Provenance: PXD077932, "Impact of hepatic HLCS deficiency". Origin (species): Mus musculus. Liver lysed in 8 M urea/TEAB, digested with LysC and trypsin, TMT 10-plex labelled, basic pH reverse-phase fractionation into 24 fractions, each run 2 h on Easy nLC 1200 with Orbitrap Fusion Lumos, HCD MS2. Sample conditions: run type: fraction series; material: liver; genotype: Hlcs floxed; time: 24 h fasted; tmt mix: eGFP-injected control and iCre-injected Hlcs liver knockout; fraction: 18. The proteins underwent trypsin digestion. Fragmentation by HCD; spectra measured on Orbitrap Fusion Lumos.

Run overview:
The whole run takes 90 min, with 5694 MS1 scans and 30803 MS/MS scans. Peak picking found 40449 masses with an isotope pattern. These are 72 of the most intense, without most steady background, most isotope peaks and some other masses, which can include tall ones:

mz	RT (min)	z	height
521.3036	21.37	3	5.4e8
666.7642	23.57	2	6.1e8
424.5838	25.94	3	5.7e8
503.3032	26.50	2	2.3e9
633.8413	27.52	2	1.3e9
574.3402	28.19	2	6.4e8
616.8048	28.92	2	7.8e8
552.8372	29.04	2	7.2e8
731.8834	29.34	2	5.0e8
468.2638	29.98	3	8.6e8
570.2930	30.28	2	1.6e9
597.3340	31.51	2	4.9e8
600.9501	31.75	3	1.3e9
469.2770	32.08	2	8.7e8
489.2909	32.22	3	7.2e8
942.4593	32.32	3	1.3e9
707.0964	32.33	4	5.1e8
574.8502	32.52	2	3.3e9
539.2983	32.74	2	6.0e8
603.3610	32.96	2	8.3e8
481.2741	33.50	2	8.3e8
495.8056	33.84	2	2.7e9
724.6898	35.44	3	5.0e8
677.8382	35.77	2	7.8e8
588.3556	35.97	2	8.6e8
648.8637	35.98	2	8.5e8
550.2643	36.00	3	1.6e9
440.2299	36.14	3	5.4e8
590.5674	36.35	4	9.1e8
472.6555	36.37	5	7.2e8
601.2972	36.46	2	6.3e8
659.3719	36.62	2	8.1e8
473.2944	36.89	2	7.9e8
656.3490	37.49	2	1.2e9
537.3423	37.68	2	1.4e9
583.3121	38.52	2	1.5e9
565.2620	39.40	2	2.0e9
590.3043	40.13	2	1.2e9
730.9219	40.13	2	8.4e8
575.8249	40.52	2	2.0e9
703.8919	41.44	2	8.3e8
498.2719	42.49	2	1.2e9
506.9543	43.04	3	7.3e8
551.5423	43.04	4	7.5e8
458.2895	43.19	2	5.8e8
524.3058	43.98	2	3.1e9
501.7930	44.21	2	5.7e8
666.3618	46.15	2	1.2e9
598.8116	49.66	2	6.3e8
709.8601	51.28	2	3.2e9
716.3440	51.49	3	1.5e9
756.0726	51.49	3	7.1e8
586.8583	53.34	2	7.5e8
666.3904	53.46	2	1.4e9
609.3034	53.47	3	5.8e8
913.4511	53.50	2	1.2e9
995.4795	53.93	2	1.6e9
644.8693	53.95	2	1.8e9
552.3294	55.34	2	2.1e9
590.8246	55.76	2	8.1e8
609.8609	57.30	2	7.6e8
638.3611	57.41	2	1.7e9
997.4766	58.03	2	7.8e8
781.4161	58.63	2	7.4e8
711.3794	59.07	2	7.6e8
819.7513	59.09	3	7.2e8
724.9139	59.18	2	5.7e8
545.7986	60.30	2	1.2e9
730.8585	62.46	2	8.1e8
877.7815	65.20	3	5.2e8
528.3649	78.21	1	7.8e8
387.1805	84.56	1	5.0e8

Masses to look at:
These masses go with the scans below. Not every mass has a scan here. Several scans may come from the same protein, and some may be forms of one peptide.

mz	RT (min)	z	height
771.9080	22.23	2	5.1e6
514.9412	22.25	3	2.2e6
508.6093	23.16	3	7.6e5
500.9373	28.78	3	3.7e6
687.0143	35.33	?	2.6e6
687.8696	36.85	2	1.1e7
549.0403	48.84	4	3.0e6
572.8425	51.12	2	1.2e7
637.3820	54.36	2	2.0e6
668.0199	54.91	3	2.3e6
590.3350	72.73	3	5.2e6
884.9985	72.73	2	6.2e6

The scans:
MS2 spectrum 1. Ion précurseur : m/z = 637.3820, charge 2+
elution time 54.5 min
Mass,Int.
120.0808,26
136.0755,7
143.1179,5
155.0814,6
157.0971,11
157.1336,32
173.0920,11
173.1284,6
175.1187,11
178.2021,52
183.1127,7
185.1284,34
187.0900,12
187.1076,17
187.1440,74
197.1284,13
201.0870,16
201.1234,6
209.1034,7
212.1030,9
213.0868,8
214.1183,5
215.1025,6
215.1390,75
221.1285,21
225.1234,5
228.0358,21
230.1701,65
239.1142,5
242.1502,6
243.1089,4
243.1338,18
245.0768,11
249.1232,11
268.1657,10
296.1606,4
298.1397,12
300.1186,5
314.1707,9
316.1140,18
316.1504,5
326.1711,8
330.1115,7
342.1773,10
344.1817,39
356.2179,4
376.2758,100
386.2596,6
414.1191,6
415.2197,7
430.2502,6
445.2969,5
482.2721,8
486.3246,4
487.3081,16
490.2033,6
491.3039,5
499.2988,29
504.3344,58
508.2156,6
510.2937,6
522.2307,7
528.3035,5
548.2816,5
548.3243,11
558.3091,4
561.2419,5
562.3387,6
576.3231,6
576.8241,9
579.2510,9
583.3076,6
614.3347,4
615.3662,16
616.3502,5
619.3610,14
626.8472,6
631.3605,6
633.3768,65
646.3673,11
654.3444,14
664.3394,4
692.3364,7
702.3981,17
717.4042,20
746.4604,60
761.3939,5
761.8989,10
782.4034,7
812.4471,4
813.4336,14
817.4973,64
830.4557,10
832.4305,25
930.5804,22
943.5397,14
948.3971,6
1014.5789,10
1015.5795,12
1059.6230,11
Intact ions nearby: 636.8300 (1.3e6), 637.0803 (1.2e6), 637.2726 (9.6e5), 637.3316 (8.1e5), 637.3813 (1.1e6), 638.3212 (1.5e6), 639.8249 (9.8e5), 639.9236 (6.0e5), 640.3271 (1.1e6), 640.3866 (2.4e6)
Peak labels: nothing assigned
Leading candidate: no confident match

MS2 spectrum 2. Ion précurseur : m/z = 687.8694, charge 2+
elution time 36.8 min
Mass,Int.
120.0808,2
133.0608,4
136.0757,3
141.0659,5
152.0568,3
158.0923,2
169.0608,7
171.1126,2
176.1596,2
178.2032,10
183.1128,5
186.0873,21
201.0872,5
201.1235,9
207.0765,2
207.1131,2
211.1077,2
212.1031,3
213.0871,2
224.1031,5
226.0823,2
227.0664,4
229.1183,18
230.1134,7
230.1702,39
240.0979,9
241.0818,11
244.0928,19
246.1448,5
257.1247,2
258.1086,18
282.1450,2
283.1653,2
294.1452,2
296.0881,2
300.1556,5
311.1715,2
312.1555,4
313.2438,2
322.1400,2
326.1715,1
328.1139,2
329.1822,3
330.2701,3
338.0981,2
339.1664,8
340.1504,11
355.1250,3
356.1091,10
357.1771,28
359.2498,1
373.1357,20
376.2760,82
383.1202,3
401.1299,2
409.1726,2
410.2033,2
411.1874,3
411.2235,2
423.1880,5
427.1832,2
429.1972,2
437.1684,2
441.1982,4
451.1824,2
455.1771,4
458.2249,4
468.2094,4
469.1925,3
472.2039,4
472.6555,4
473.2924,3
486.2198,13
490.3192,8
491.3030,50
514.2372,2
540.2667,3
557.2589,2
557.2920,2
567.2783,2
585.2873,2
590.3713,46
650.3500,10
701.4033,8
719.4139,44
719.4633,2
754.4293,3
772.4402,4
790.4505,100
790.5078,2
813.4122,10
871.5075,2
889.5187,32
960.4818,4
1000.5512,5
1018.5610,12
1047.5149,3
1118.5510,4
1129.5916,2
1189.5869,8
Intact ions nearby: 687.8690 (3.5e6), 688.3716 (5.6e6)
Peak labels: internal VA = 171.1126 | internal AE = 201.0872 | a2 = 201.1235 | b2-H2O = 211.1077 | b2 = 229.1183 | internal QE-CO = 230.1134 | tag ion = 230.1702 | internal QE-H2O = 240.0979 | internal DQ = 244.0928 | internal QE = 258.1086 | internal EVA-H2O = 282.1450 | internal EVA = 300.1556 | a3 = 329.1822 | b3-H2O = 339.1664 | b3-NH3 = 340.1504 | internal DQE-H2O = 355.1250 | b3 = 357.1771 | y1-NH3 = 359.2498 | internal DQE = 373.1357 | y1 = 376.2760 | internal EVAE = 429.1972 | a4 = 458.2249 | b4-H2O = 468.2094 | b4-NH3 = 469.1925 | internal DQEV = 472.2039 | y2-H2O = 473.2924 | b4 = 486.2198 | y2 = 491.3030 | a5 = 557.2920 | b5-H2O = 567.2783 | b5 = 585.2873 | y3 = 590.3713 | y4-H2O = 701.4033 | y4 = 719.4139 | y5-H2O = 772.4402 | y5 = 790.4505 | y6-H2O = 871.5075 | y6 = 889.5187 | y7-H2O = 1000.5512 | y7 = 1018.5610 | y8-NH3 = 1129.5916
Leading candidate: LDQEVAEVDK[+229.1629] (99%)
From: Tumor susceptibility gene 101 protein (Tsg101, Q61187)

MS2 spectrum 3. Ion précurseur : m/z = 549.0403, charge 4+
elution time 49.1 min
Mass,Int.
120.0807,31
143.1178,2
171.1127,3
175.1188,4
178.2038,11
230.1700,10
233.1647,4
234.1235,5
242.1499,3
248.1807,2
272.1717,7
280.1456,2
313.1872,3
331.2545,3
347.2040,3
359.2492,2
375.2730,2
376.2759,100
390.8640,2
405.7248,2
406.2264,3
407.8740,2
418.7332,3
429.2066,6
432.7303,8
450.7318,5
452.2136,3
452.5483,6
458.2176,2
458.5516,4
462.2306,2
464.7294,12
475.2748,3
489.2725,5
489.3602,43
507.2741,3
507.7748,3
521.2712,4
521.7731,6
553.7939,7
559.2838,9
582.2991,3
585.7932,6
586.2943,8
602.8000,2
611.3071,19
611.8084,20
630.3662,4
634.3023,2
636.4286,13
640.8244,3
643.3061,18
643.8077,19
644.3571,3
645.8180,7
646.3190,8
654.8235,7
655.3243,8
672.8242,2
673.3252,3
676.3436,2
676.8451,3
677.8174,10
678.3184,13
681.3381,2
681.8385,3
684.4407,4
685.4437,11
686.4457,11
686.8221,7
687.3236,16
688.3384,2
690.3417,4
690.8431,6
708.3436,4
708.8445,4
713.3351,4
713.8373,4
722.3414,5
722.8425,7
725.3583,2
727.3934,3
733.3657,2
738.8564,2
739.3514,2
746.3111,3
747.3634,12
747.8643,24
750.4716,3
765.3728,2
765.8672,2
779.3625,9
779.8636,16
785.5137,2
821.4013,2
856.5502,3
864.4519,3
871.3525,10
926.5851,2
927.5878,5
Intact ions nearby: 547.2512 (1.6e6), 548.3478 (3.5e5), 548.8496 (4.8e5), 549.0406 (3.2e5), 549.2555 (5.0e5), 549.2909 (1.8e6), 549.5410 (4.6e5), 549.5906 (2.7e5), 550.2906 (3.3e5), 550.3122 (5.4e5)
Peak labels: immonium F = 120.0807 | tag ion = 230.1700 | y1-NH3 = 359.2492 | y1 = 376.2759 | b7+++ = 390.8640 | b8+++ = 429.2066 | b9+++ = 458.2176 | b9+++ iso1 = 458.5516 | b5++ = 464.7294 | y2 = 489.3602 | b6++ = 521.2712 | b6++ iso1 = 521.7731 | b7++ = 585.7932 | b7++ iso1 = 586.2943 | b8-H2O++ = 634.3023 | y3 = 636.4286 | b8++ = 643.3061 | b8++ iso1 = 643.8077 | b3 = 644.3571 | b9-H2O++ = 677.8174 | b9-H2O++ iso1 = 678.3184 | b9++ = 686.8221 | b10-H2O++ = 713.3351 | b10-H2O++ iso1 = 713.8373 | b10++ = 722.3414 | b10++ iso1 = 722.8425 | b4-CH4SO = 727.3934 | y4 = 750.4716 | b11++ = 779.3625 | b11++ iso1 = 779.8636 | b5-CH4SO = 864.4519
Leading candidate: [+229.1629]-REEM[+15.9949]HLEDSANFIK[+229.1629] (99%)
From: Sarcoplasmic/endoplasmic reticulum calcium ATPase 2 (Atp2a2, O55143)

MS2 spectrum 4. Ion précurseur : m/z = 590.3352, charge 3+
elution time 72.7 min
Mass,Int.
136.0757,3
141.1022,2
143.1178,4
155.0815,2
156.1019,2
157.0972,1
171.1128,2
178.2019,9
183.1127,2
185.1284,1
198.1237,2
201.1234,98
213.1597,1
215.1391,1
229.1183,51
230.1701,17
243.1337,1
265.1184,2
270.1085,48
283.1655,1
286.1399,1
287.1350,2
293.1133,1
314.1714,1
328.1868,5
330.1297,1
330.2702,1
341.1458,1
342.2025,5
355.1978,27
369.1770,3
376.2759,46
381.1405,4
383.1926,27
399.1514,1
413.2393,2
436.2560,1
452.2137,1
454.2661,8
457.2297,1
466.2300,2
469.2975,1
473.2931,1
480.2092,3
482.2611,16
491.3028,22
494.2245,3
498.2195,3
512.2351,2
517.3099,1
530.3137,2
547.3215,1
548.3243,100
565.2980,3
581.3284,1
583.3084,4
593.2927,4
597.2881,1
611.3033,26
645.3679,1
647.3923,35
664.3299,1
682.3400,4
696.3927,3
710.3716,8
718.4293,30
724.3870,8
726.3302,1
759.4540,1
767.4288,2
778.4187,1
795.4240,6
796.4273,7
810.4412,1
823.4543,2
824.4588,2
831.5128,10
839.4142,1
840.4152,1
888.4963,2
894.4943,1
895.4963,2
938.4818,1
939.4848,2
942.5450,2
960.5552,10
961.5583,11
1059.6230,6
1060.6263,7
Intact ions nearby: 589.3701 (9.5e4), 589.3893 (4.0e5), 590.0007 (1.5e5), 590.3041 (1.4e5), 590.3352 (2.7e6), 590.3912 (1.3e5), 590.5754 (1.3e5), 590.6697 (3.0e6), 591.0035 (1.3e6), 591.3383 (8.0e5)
Peak labels: internal AV-CO = 143.1178 | internal PG = 155.0815 | internal VG = 157.0972 | internal AV = 171.1128 | internal IA = 185.1284 | a2 = 201.1234 | internal IV = 213.1597 | internal EI-CO = 215.1391 | b2 = 229.1183 | tag ion = 230.1701 | internal EI = 243.1337 | internal PGD = 270.1085 | internal GDI = 286.1399 | internal EIA = 314.1714 | b3 = 328.1868 | internal IVE = 342.2025 | internal VPGD = 369.1770 | y1 = 376.2759 | internal PGDI = 383.1926 | internal VEIA = 413.2393 | a5 = 454.2661 | internal DIVE = 457.2297 | y2-H2O = 473.2931 | b5 = 482.2611 | y2 = 491.3028 | y8++ = 530.3137 | y3 = 548.3243 | b6 = 597.2881 | internal PGDIVE = 611.3033 | y4 = 647.3923 | b7 = 710.3716 | y5 = 718.4293 | y6 = 831.5128 | b9 = 938.4818 | y7-H2O = 942.5450 | y7 = 960.5552 | y7 iso1 = 961.5583 | y8 = 1059.6230 | y8 iso1 = 1060.6263
Leading candidate: DIVPGDIVEIAVGDK[+229.1629] (99%)
From: Sarcoplasmic/endoplasmic reticulum calcium ATPase 2 (Atp2a2, O55143)

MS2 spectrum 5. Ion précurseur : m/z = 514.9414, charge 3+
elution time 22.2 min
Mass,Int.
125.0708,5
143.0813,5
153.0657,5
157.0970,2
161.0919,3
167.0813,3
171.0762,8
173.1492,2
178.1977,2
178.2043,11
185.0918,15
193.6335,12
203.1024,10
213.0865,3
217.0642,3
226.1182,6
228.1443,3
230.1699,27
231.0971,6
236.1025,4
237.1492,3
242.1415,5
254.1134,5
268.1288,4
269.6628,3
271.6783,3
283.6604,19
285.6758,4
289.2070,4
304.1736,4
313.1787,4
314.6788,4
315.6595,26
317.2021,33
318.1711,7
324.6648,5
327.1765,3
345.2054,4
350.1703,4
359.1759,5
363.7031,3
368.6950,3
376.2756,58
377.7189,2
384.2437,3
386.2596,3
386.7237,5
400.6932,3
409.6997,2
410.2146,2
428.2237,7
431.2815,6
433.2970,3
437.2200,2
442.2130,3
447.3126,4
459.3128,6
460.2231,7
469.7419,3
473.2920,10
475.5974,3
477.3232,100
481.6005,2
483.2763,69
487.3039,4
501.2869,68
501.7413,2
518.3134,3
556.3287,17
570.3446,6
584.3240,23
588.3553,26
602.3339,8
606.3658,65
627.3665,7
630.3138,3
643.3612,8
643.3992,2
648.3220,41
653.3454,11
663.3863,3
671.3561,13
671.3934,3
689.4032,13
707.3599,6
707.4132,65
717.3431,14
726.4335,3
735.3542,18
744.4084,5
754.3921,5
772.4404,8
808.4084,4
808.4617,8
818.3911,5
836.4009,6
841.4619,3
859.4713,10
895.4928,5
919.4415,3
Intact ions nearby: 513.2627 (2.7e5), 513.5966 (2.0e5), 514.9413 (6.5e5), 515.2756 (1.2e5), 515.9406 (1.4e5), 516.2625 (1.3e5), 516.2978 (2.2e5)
Peak labels: internal PS-CO = 157.0970 | internal PS-H2O = 167.0813 | internal PS = 185.0918 | internal TT = 203.1024 | internal TE-H2O = 213.0865 | tag ion = 230.1699 | internal TE = 231.0971 | a1 = 289.2070 | b1 = 317.2021 | y4-H2O++ = 345.2054 | y1 = 376.2756 | a2 = 386.2596 | y2-H2O = 459.3128 | a3 = 473.2920 | y2 = 477.3232 | b3-H2O = 483.2763 | b3 = 501.2869 | b4-CH4SO = 584.3240 | y3-H2O = 588.3553 | y3 = 606.3658 | b4-H2O = 630.3138 | b4 = 648.3220 | b5-CH4SO = 671.3561 | y4-H2O = 689.4032 | a5 = 707.3599 | y4 = 707.4132 | b5-H2O = 717.3431 | b5 = 735.3542 | a6 = 808.4084 | y5 = 808.4617 | b6-H2O = 818.3911 | b6 = 836.4009 | y6 = 895.4928 | b7-H2O = 919.4415
Leading candidate: [+229.1629]-SPSM[+15.9949]STTETK[+229.1629] (99%)
From: Calpastatin (Cast, P51125)

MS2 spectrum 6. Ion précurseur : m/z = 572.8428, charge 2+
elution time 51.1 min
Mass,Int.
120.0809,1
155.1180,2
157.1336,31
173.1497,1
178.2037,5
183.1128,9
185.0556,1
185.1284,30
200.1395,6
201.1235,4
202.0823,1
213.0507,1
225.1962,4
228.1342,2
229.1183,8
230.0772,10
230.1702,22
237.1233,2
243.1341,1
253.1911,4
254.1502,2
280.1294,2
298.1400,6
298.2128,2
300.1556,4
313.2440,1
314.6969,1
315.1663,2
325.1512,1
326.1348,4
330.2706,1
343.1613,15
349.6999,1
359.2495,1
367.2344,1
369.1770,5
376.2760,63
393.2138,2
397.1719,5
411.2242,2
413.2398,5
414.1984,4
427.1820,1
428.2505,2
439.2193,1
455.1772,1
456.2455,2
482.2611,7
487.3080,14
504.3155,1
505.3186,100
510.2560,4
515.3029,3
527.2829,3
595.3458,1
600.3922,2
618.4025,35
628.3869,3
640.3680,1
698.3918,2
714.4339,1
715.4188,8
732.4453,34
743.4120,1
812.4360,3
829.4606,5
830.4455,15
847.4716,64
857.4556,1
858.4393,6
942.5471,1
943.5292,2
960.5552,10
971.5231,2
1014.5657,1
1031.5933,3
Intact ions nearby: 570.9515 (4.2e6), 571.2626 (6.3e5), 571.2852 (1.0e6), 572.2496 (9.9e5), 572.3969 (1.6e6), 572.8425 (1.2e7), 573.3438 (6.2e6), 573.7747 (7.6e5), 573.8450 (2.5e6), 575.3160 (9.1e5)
Peak labels: a2 = 157.1336 | b2 = 185.1284 | internal NL-CO = 200.1395 | internal ID-CO = 201.1235 | internal DN-CO = 202.0823 | internal NL = 228.1342 | internal ID = 229.1183 | internal DN = 230.0772 | tag ion = 230.1702 | internal LE = 243.1341 | b3 = 298.2128 | internal AID = 300.1556 | internal IDN = 343.1613 | y1-NH3 = 359.2495 | y1 = 376.2760 | b4 = 413.2398 | internal AIDN = 414.1984 | internal IDNL = 456.2455 | y2-H2O = 487.3080 | y2 = 505.3186 | b5-NH3 = 510.2560 | b5 = 527.2829 | y3-H2O = 600.3922 | y3 = 618.4025 | b6 = 640.3680 | y4-H2O = 714.4339 | y4-NH3 = 715.4188 | y4 = 732.4453 | y5-H2O = 829.4606 | y5-NH3 = 830.4455 | y5 = 847.4716 | y6-H2O = 942.5471 | y6-NH3 = 943.5292 | y6 = 960.5552 | y7-NH3 = 1014.5657 | y7 = 1031.5933
Leading candidate: LAIDNLEK[+229.1629] (99%)
From: Vesicle transport protein SEC20 (Bnip1, Q6QD59)

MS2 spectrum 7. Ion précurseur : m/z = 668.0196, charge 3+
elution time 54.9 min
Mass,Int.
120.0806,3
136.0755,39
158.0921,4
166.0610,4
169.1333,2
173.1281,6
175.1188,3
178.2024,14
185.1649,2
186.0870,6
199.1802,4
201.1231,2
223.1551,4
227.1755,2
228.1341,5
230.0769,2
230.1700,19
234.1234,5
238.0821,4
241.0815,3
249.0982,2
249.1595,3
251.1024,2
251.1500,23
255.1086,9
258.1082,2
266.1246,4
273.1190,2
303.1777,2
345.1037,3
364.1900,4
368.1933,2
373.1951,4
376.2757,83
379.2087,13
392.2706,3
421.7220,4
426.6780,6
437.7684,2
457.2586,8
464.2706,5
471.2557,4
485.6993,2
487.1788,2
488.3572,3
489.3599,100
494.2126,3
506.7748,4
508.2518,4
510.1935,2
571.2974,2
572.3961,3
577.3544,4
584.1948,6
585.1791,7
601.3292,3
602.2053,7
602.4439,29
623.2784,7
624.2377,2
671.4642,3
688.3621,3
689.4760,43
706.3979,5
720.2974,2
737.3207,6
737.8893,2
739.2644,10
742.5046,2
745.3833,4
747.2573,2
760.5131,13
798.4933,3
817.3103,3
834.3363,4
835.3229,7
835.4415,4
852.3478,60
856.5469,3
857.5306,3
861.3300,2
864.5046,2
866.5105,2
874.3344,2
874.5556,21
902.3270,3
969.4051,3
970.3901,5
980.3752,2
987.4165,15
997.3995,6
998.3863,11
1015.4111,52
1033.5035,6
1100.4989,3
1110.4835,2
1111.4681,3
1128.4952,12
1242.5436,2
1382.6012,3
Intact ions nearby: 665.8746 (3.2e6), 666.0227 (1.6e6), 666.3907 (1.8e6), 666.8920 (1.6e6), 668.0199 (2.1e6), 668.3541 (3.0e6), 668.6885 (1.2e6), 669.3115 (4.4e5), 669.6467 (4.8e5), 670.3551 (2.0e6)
Peak labels: immonium Y = 136.0755 | internal NA-CO = 158.0921 | internal SL-CO = 173.1281 | internal NA = 186.0870 | internal LI-CO = 199.1802 | internal SL = 201.1231 | a2 = 223.1551 | internal LI = 227.1755 | internal IN = 228.1341 | internal DN = 230.0769 | tag ion = 230.1700 | b2 = 251.1500 | internal NAS-H2O = 255.1086 | internal QE = 258.1082 | internal HQ = 266.1246 | internal NAS = 273.1190 | internal DND = 345.1037 | y1 = 376.2757 | b3 = 379.2087 | b7++ = 426.6780 | internal QEDN = 487.1788 | y2 = 489.3599 | b4 = 508.2518 | internal HQED = 510.1935 | y3 = 602.4439 | b5 = 623.2784 | y4-H2O = 671.4642 | y4 = 689.4760 | b6-NH3 = 720.2974 | b6 = 737.3207 | y5-H2O = 742.5046 | y5 = 760.5131 | b7-H2O = 834.3363 | b7-NH3 = 835.3229 | b7 = 852.3478 | y6-H2O = 856.5469 | y6-NH3 = 857.5306 | y6 = 874.5556 | a8 = 987.4165 | b8-H2O = 997.3995 | b8-NH3 = 998.3863 | b8 = 1015.4111 | a9 = 1100.4989 | b9-H2O = 1110.4835 | b9-NH3 = 1111.4681 | b9 = 1128.4952 | b10 = 1242.5436 | b12-H2O = 1382.6012
Leading candidate: LHQEDNDYINASLIK[+229.1629] (99%)
From: Tyrosine-protein phosphatase non-receptor type 1 (Ptpn1, P35821)

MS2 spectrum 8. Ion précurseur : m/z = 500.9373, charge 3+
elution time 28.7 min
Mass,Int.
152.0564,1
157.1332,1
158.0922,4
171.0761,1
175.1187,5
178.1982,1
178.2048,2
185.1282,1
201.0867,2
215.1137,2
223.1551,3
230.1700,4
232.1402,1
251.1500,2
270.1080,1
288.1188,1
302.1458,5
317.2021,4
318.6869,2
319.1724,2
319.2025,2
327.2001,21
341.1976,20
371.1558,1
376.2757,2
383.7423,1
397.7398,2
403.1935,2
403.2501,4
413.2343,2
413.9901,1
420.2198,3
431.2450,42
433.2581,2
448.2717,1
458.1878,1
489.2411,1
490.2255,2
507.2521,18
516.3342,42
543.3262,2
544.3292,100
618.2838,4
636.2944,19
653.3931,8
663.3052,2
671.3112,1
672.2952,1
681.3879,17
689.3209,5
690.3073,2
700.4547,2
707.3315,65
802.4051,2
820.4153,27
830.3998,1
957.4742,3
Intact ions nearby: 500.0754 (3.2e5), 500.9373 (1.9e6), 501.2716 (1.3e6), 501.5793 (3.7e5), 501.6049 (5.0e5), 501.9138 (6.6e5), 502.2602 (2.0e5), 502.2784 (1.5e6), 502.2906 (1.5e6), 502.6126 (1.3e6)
Peak labels: internal IA-CO = 157.1332 | y1-NH3 = 158.0922 | y1 = 175.1187 | internal IA = 185.1282 | internal AE = 201.0867 | y2-NH3 = 215.1137 | internal LH-CO = 223.1551 | tag ion = 230.1700 | y2 = 232.1402 | internal LH = 251.1500 | internal AES-H2O = 270.1080 | internal AES = 288.1188 | y3-NH3 = 302.1458 | b1 = 317.2021 | y3 = 319.1724 | b4++ = 341.1976 | b5++ = 397.7398 | y4-NH3 = 403.1935 | a2 = 403.2501 | b2-H2O = 413.2343 | y4 = 420.2198 | b2 = 431.2450 | b6++ = 433.2581 | y5-H2O = 489.2411 | y5-NH3 = 490.2255 | y5 = 507.2521 | a3 = 516.3342 | b3 = 544.3292 | y6-H2O = 618.2838 | y6 = 636.2944 | a4 = 653.3931 | b4 = 681.3879 | y7-H2O = 689.3209 | y7-NH3 = 690.3073 | y7 = 707.3315 | y8-H2O = 802.4051 | y8 = 820.4153 | y9 = 957.4742
Leading candidate: [+229.1629]-SNLHIAESTSGR (99%)
From: Large ribosomal subunit protein uL22m (Mrpl22, Q8BU88)

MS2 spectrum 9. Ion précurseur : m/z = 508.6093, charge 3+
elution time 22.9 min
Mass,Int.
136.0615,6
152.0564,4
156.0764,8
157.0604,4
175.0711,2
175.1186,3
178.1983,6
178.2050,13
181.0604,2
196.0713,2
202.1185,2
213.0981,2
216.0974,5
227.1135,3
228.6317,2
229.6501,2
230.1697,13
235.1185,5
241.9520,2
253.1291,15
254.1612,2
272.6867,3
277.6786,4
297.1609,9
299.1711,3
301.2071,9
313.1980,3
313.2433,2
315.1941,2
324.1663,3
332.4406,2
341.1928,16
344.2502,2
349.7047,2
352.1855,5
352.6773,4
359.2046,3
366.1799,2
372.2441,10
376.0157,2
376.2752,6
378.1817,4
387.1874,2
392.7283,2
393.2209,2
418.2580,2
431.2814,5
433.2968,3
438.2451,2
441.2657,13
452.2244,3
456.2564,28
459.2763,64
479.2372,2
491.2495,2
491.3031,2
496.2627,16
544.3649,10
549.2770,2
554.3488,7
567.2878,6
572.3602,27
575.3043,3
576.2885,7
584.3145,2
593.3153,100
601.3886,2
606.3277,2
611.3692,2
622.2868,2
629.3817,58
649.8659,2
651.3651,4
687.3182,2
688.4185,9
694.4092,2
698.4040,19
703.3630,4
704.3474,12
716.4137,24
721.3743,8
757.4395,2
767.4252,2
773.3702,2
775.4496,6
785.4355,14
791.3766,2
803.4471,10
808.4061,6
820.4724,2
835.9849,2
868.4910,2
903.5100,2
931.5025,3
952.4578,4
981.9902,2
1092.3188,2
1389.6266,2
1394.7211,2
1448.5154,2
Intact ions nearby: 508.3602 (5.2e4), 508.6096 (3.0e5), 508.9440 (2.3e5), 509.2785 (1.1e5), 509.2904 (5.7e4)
Peak labels: y1 = 156.0764 | internal SS-H2O = 157.0604 | internal SS = 175.0711 | internal SQ = 216.0974 | tag ion = 230.1697 | y2-H2O = 235.1185 | y2 = 253.1291 | internal RP = 254.1612 | y5++ = 297.1609 | b1 = 301.2071 | internal PSR = 341.1928 | a2 = 344.2502 | y6-H2O++ = 352.1855 | y6-NH3++ = 352.6773 | b2 = 372.2441 | a3 = 431.2814 | internal PSRP = 438.2451 | b3-H2O = 441.2657 | b3 = 459.2763 | y4-NH3 = 479.2372 | y4 = 496.2627 | a4 = 544.3649 | b4-H2O = 554.3488 | b4 = 572.3602 | y5-H2O = 575.3043 | y5-NH3 = 576.2885 | y5 = 593.3153 | a5 = 601.3886 | b5-H2O = 611.3692 | b5 = 629.3817 | a6 = 688.4185 | b6-H2O = 698.4040 | y6-H2O = 703.3630 | y6-NH3 = 704.3474 | b6 = 716.4137 | y6 = 721.3743 | a7 = 775.4496 | b7-H2O = 785.4355 | y7-NH3 = 791.3766 | b7 = 803.4471 | y7 = 808.4061 | a8 = 903.5100 | b8 = 931.5025 | y9 = 952.4578
Leading candidate: [+229.1629]-AASLGSSQPSRPH (99%)
From: Calpastatin (Cast, P51125)

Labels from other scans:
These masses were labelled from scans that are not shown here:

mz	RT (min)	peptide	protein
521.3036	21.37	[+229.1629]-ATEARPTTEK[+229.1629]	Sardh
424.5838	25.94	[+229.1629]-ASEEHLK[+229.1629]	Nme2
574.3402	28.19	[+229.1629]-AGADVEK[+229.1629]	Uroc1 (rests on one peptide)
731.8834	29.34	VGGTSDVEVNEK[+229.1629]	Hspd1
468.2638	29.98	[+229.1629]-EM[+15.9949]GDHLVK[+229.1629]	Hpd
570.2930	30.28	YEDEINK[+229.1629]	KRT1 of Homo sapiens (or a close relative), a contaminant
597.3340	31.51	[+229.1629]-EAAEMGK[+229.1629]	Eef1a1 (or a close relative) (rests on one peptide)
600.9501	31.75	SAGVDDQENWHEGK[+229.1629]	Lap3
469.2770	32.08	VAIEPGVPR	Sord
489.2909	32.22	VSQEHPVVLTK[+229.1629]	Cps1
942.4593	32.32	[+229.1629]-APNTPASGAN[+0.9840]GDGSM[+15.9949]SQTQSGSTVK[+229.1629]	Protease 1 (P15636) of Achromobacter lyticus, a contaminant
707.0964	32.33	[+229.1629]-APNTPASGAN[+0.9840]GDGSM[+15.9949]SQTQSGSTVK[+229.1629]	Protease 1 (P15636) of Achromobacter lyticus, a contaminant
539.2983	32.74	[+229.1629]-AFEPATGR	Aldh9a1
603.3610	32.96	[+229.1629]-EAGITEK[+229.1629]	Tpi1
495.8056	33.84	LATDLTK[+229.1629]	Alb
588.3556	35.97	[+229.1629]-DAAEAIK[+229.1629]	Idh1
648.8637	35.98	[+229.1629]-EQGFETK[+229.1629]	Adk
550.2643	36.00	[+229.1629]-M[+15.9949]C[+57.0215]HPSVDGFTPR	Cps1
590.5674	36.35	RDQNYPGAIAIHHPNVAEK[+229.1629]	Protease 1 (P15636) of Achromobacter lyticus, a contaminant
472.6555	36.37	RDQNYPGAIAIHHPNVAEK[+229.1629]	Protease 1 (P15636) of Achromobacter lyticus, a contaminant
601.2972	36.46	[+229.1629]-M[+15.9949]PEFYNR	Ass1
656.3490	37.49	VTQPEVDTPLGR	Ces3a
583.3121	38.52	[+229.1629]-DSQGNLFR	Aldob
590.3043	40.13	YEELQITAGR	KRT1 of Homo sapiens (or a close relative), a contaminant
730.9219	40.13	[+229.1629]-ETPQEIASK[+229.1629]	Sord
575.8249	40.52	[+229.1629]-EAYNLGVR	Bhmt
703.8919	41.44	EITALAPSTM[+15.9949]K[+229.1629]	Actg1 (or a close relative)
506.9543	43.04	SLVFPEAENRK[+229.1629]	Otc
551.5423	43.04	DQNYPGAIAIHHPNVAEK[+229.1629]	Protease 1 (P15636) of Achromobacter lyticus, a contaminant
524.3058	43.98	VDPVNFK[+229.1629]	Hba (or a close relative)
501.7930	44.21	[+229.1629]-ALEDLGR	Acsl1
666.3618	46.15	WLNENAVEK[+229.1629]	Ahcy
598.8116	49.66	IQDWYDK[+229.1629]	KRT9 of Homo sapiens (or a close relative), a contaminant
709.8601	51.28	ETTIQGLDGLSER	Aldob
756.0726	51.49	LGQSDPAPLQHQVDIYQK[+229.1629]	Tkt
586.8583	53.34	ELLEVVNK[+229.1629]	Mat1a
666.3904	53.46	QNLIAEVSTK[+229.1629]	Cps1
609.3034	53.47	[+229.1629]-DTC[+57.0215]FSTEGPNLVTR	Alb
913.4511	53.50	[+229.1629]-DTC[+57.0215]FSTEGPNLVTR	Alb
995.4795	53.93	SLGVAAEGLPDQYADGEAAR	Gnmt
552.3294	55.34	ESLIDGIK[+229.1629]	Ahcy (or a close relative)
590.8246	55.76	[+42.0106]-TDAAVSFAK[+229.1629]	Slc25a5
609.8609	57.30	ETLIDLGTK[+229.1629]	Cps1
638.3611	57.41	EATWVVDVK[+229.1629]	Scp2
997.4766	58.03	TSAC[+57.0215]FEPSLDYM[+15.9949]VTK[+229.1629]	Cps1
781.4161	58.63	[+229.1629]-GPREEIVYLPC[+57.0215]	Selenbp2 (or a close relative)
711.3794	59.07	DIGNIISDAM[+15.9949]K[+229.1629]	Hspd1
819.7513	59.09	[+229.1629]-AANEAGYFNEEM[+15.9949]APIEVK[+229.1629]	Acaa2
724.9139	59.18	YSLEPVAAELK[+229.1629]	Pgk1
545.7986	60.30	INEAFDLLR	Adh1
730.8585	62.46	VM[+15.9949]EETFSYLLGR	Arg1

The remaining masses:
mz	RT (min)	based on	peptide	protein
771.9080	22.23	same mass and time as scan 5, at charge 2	[+229.1629]-SPSM[+15.9949]STTETK[+229.1629]	Cast
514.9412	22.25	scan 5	[+229.1629]-SPSM[+15.9949]STTETK[+229.1629]	Cast
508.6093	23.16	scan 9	[+229.1629]-AASLGSSQPSRPH	Cast
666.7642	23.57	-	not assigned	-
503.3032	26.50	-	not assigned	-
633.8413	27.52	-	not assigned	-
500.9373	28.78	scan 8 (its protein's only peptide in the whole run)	[+229.1629]-SNLHIAESTSGR	Mrpl22 (rests on one peptide)
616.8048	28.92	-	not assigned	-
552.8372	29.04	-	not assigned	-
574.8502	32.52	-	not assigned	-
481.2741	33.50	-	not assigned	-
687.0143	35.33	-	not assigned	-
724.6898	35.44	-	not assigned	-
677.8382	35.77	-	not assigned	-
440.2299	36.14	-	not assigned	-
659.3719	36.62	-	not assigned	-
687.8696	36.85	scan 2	LDQEVAEVDK[+229.1629]	Tsg101
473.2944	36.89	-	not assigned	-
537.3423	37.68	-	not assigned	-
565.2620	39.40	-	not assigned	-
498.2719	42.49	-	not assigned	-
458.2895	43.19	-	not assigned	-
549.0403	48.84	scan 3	[+229.1629]-REEM[+15.9949]HLEDSANFIK[+229.1629]	Atp2a2
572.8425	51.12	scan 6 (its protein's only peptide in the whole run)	LAIDNLEK[+229.1629]	Bnip1 (rests on one peptide)
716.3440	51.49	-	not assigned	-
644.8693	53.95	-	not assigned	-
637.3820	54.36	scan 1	not assigned	-
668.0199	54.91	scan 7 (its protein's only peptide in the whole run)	LHQEDNDYINASLIK[+229.1629]	Ptpn1 (rests on one peptide)
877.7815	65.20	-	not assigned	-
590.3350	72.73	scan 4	DIVPGDIVEIAVGDK[+229.1629]	Atp2a2
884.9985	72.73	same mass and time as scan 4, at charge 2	DIVPGDIVEIAVGDK[+229.1629]	Atp2a2
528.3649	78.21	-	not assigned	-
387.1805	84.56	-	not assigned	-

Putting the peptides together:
- Scans 3 and 4: 2 peptides of Sarcoplasmic/endoplasmic reticulum calcium ATPase 2 (Atp2a2, O55143). These scans cover residues 144-158 and 572-585 of its 1044 residues.
- Scans 5 and 9: 2 peptides of Calpastatin (Cast, P51125). These scans cover residues 49-61 and 81-90 of its 788 residues.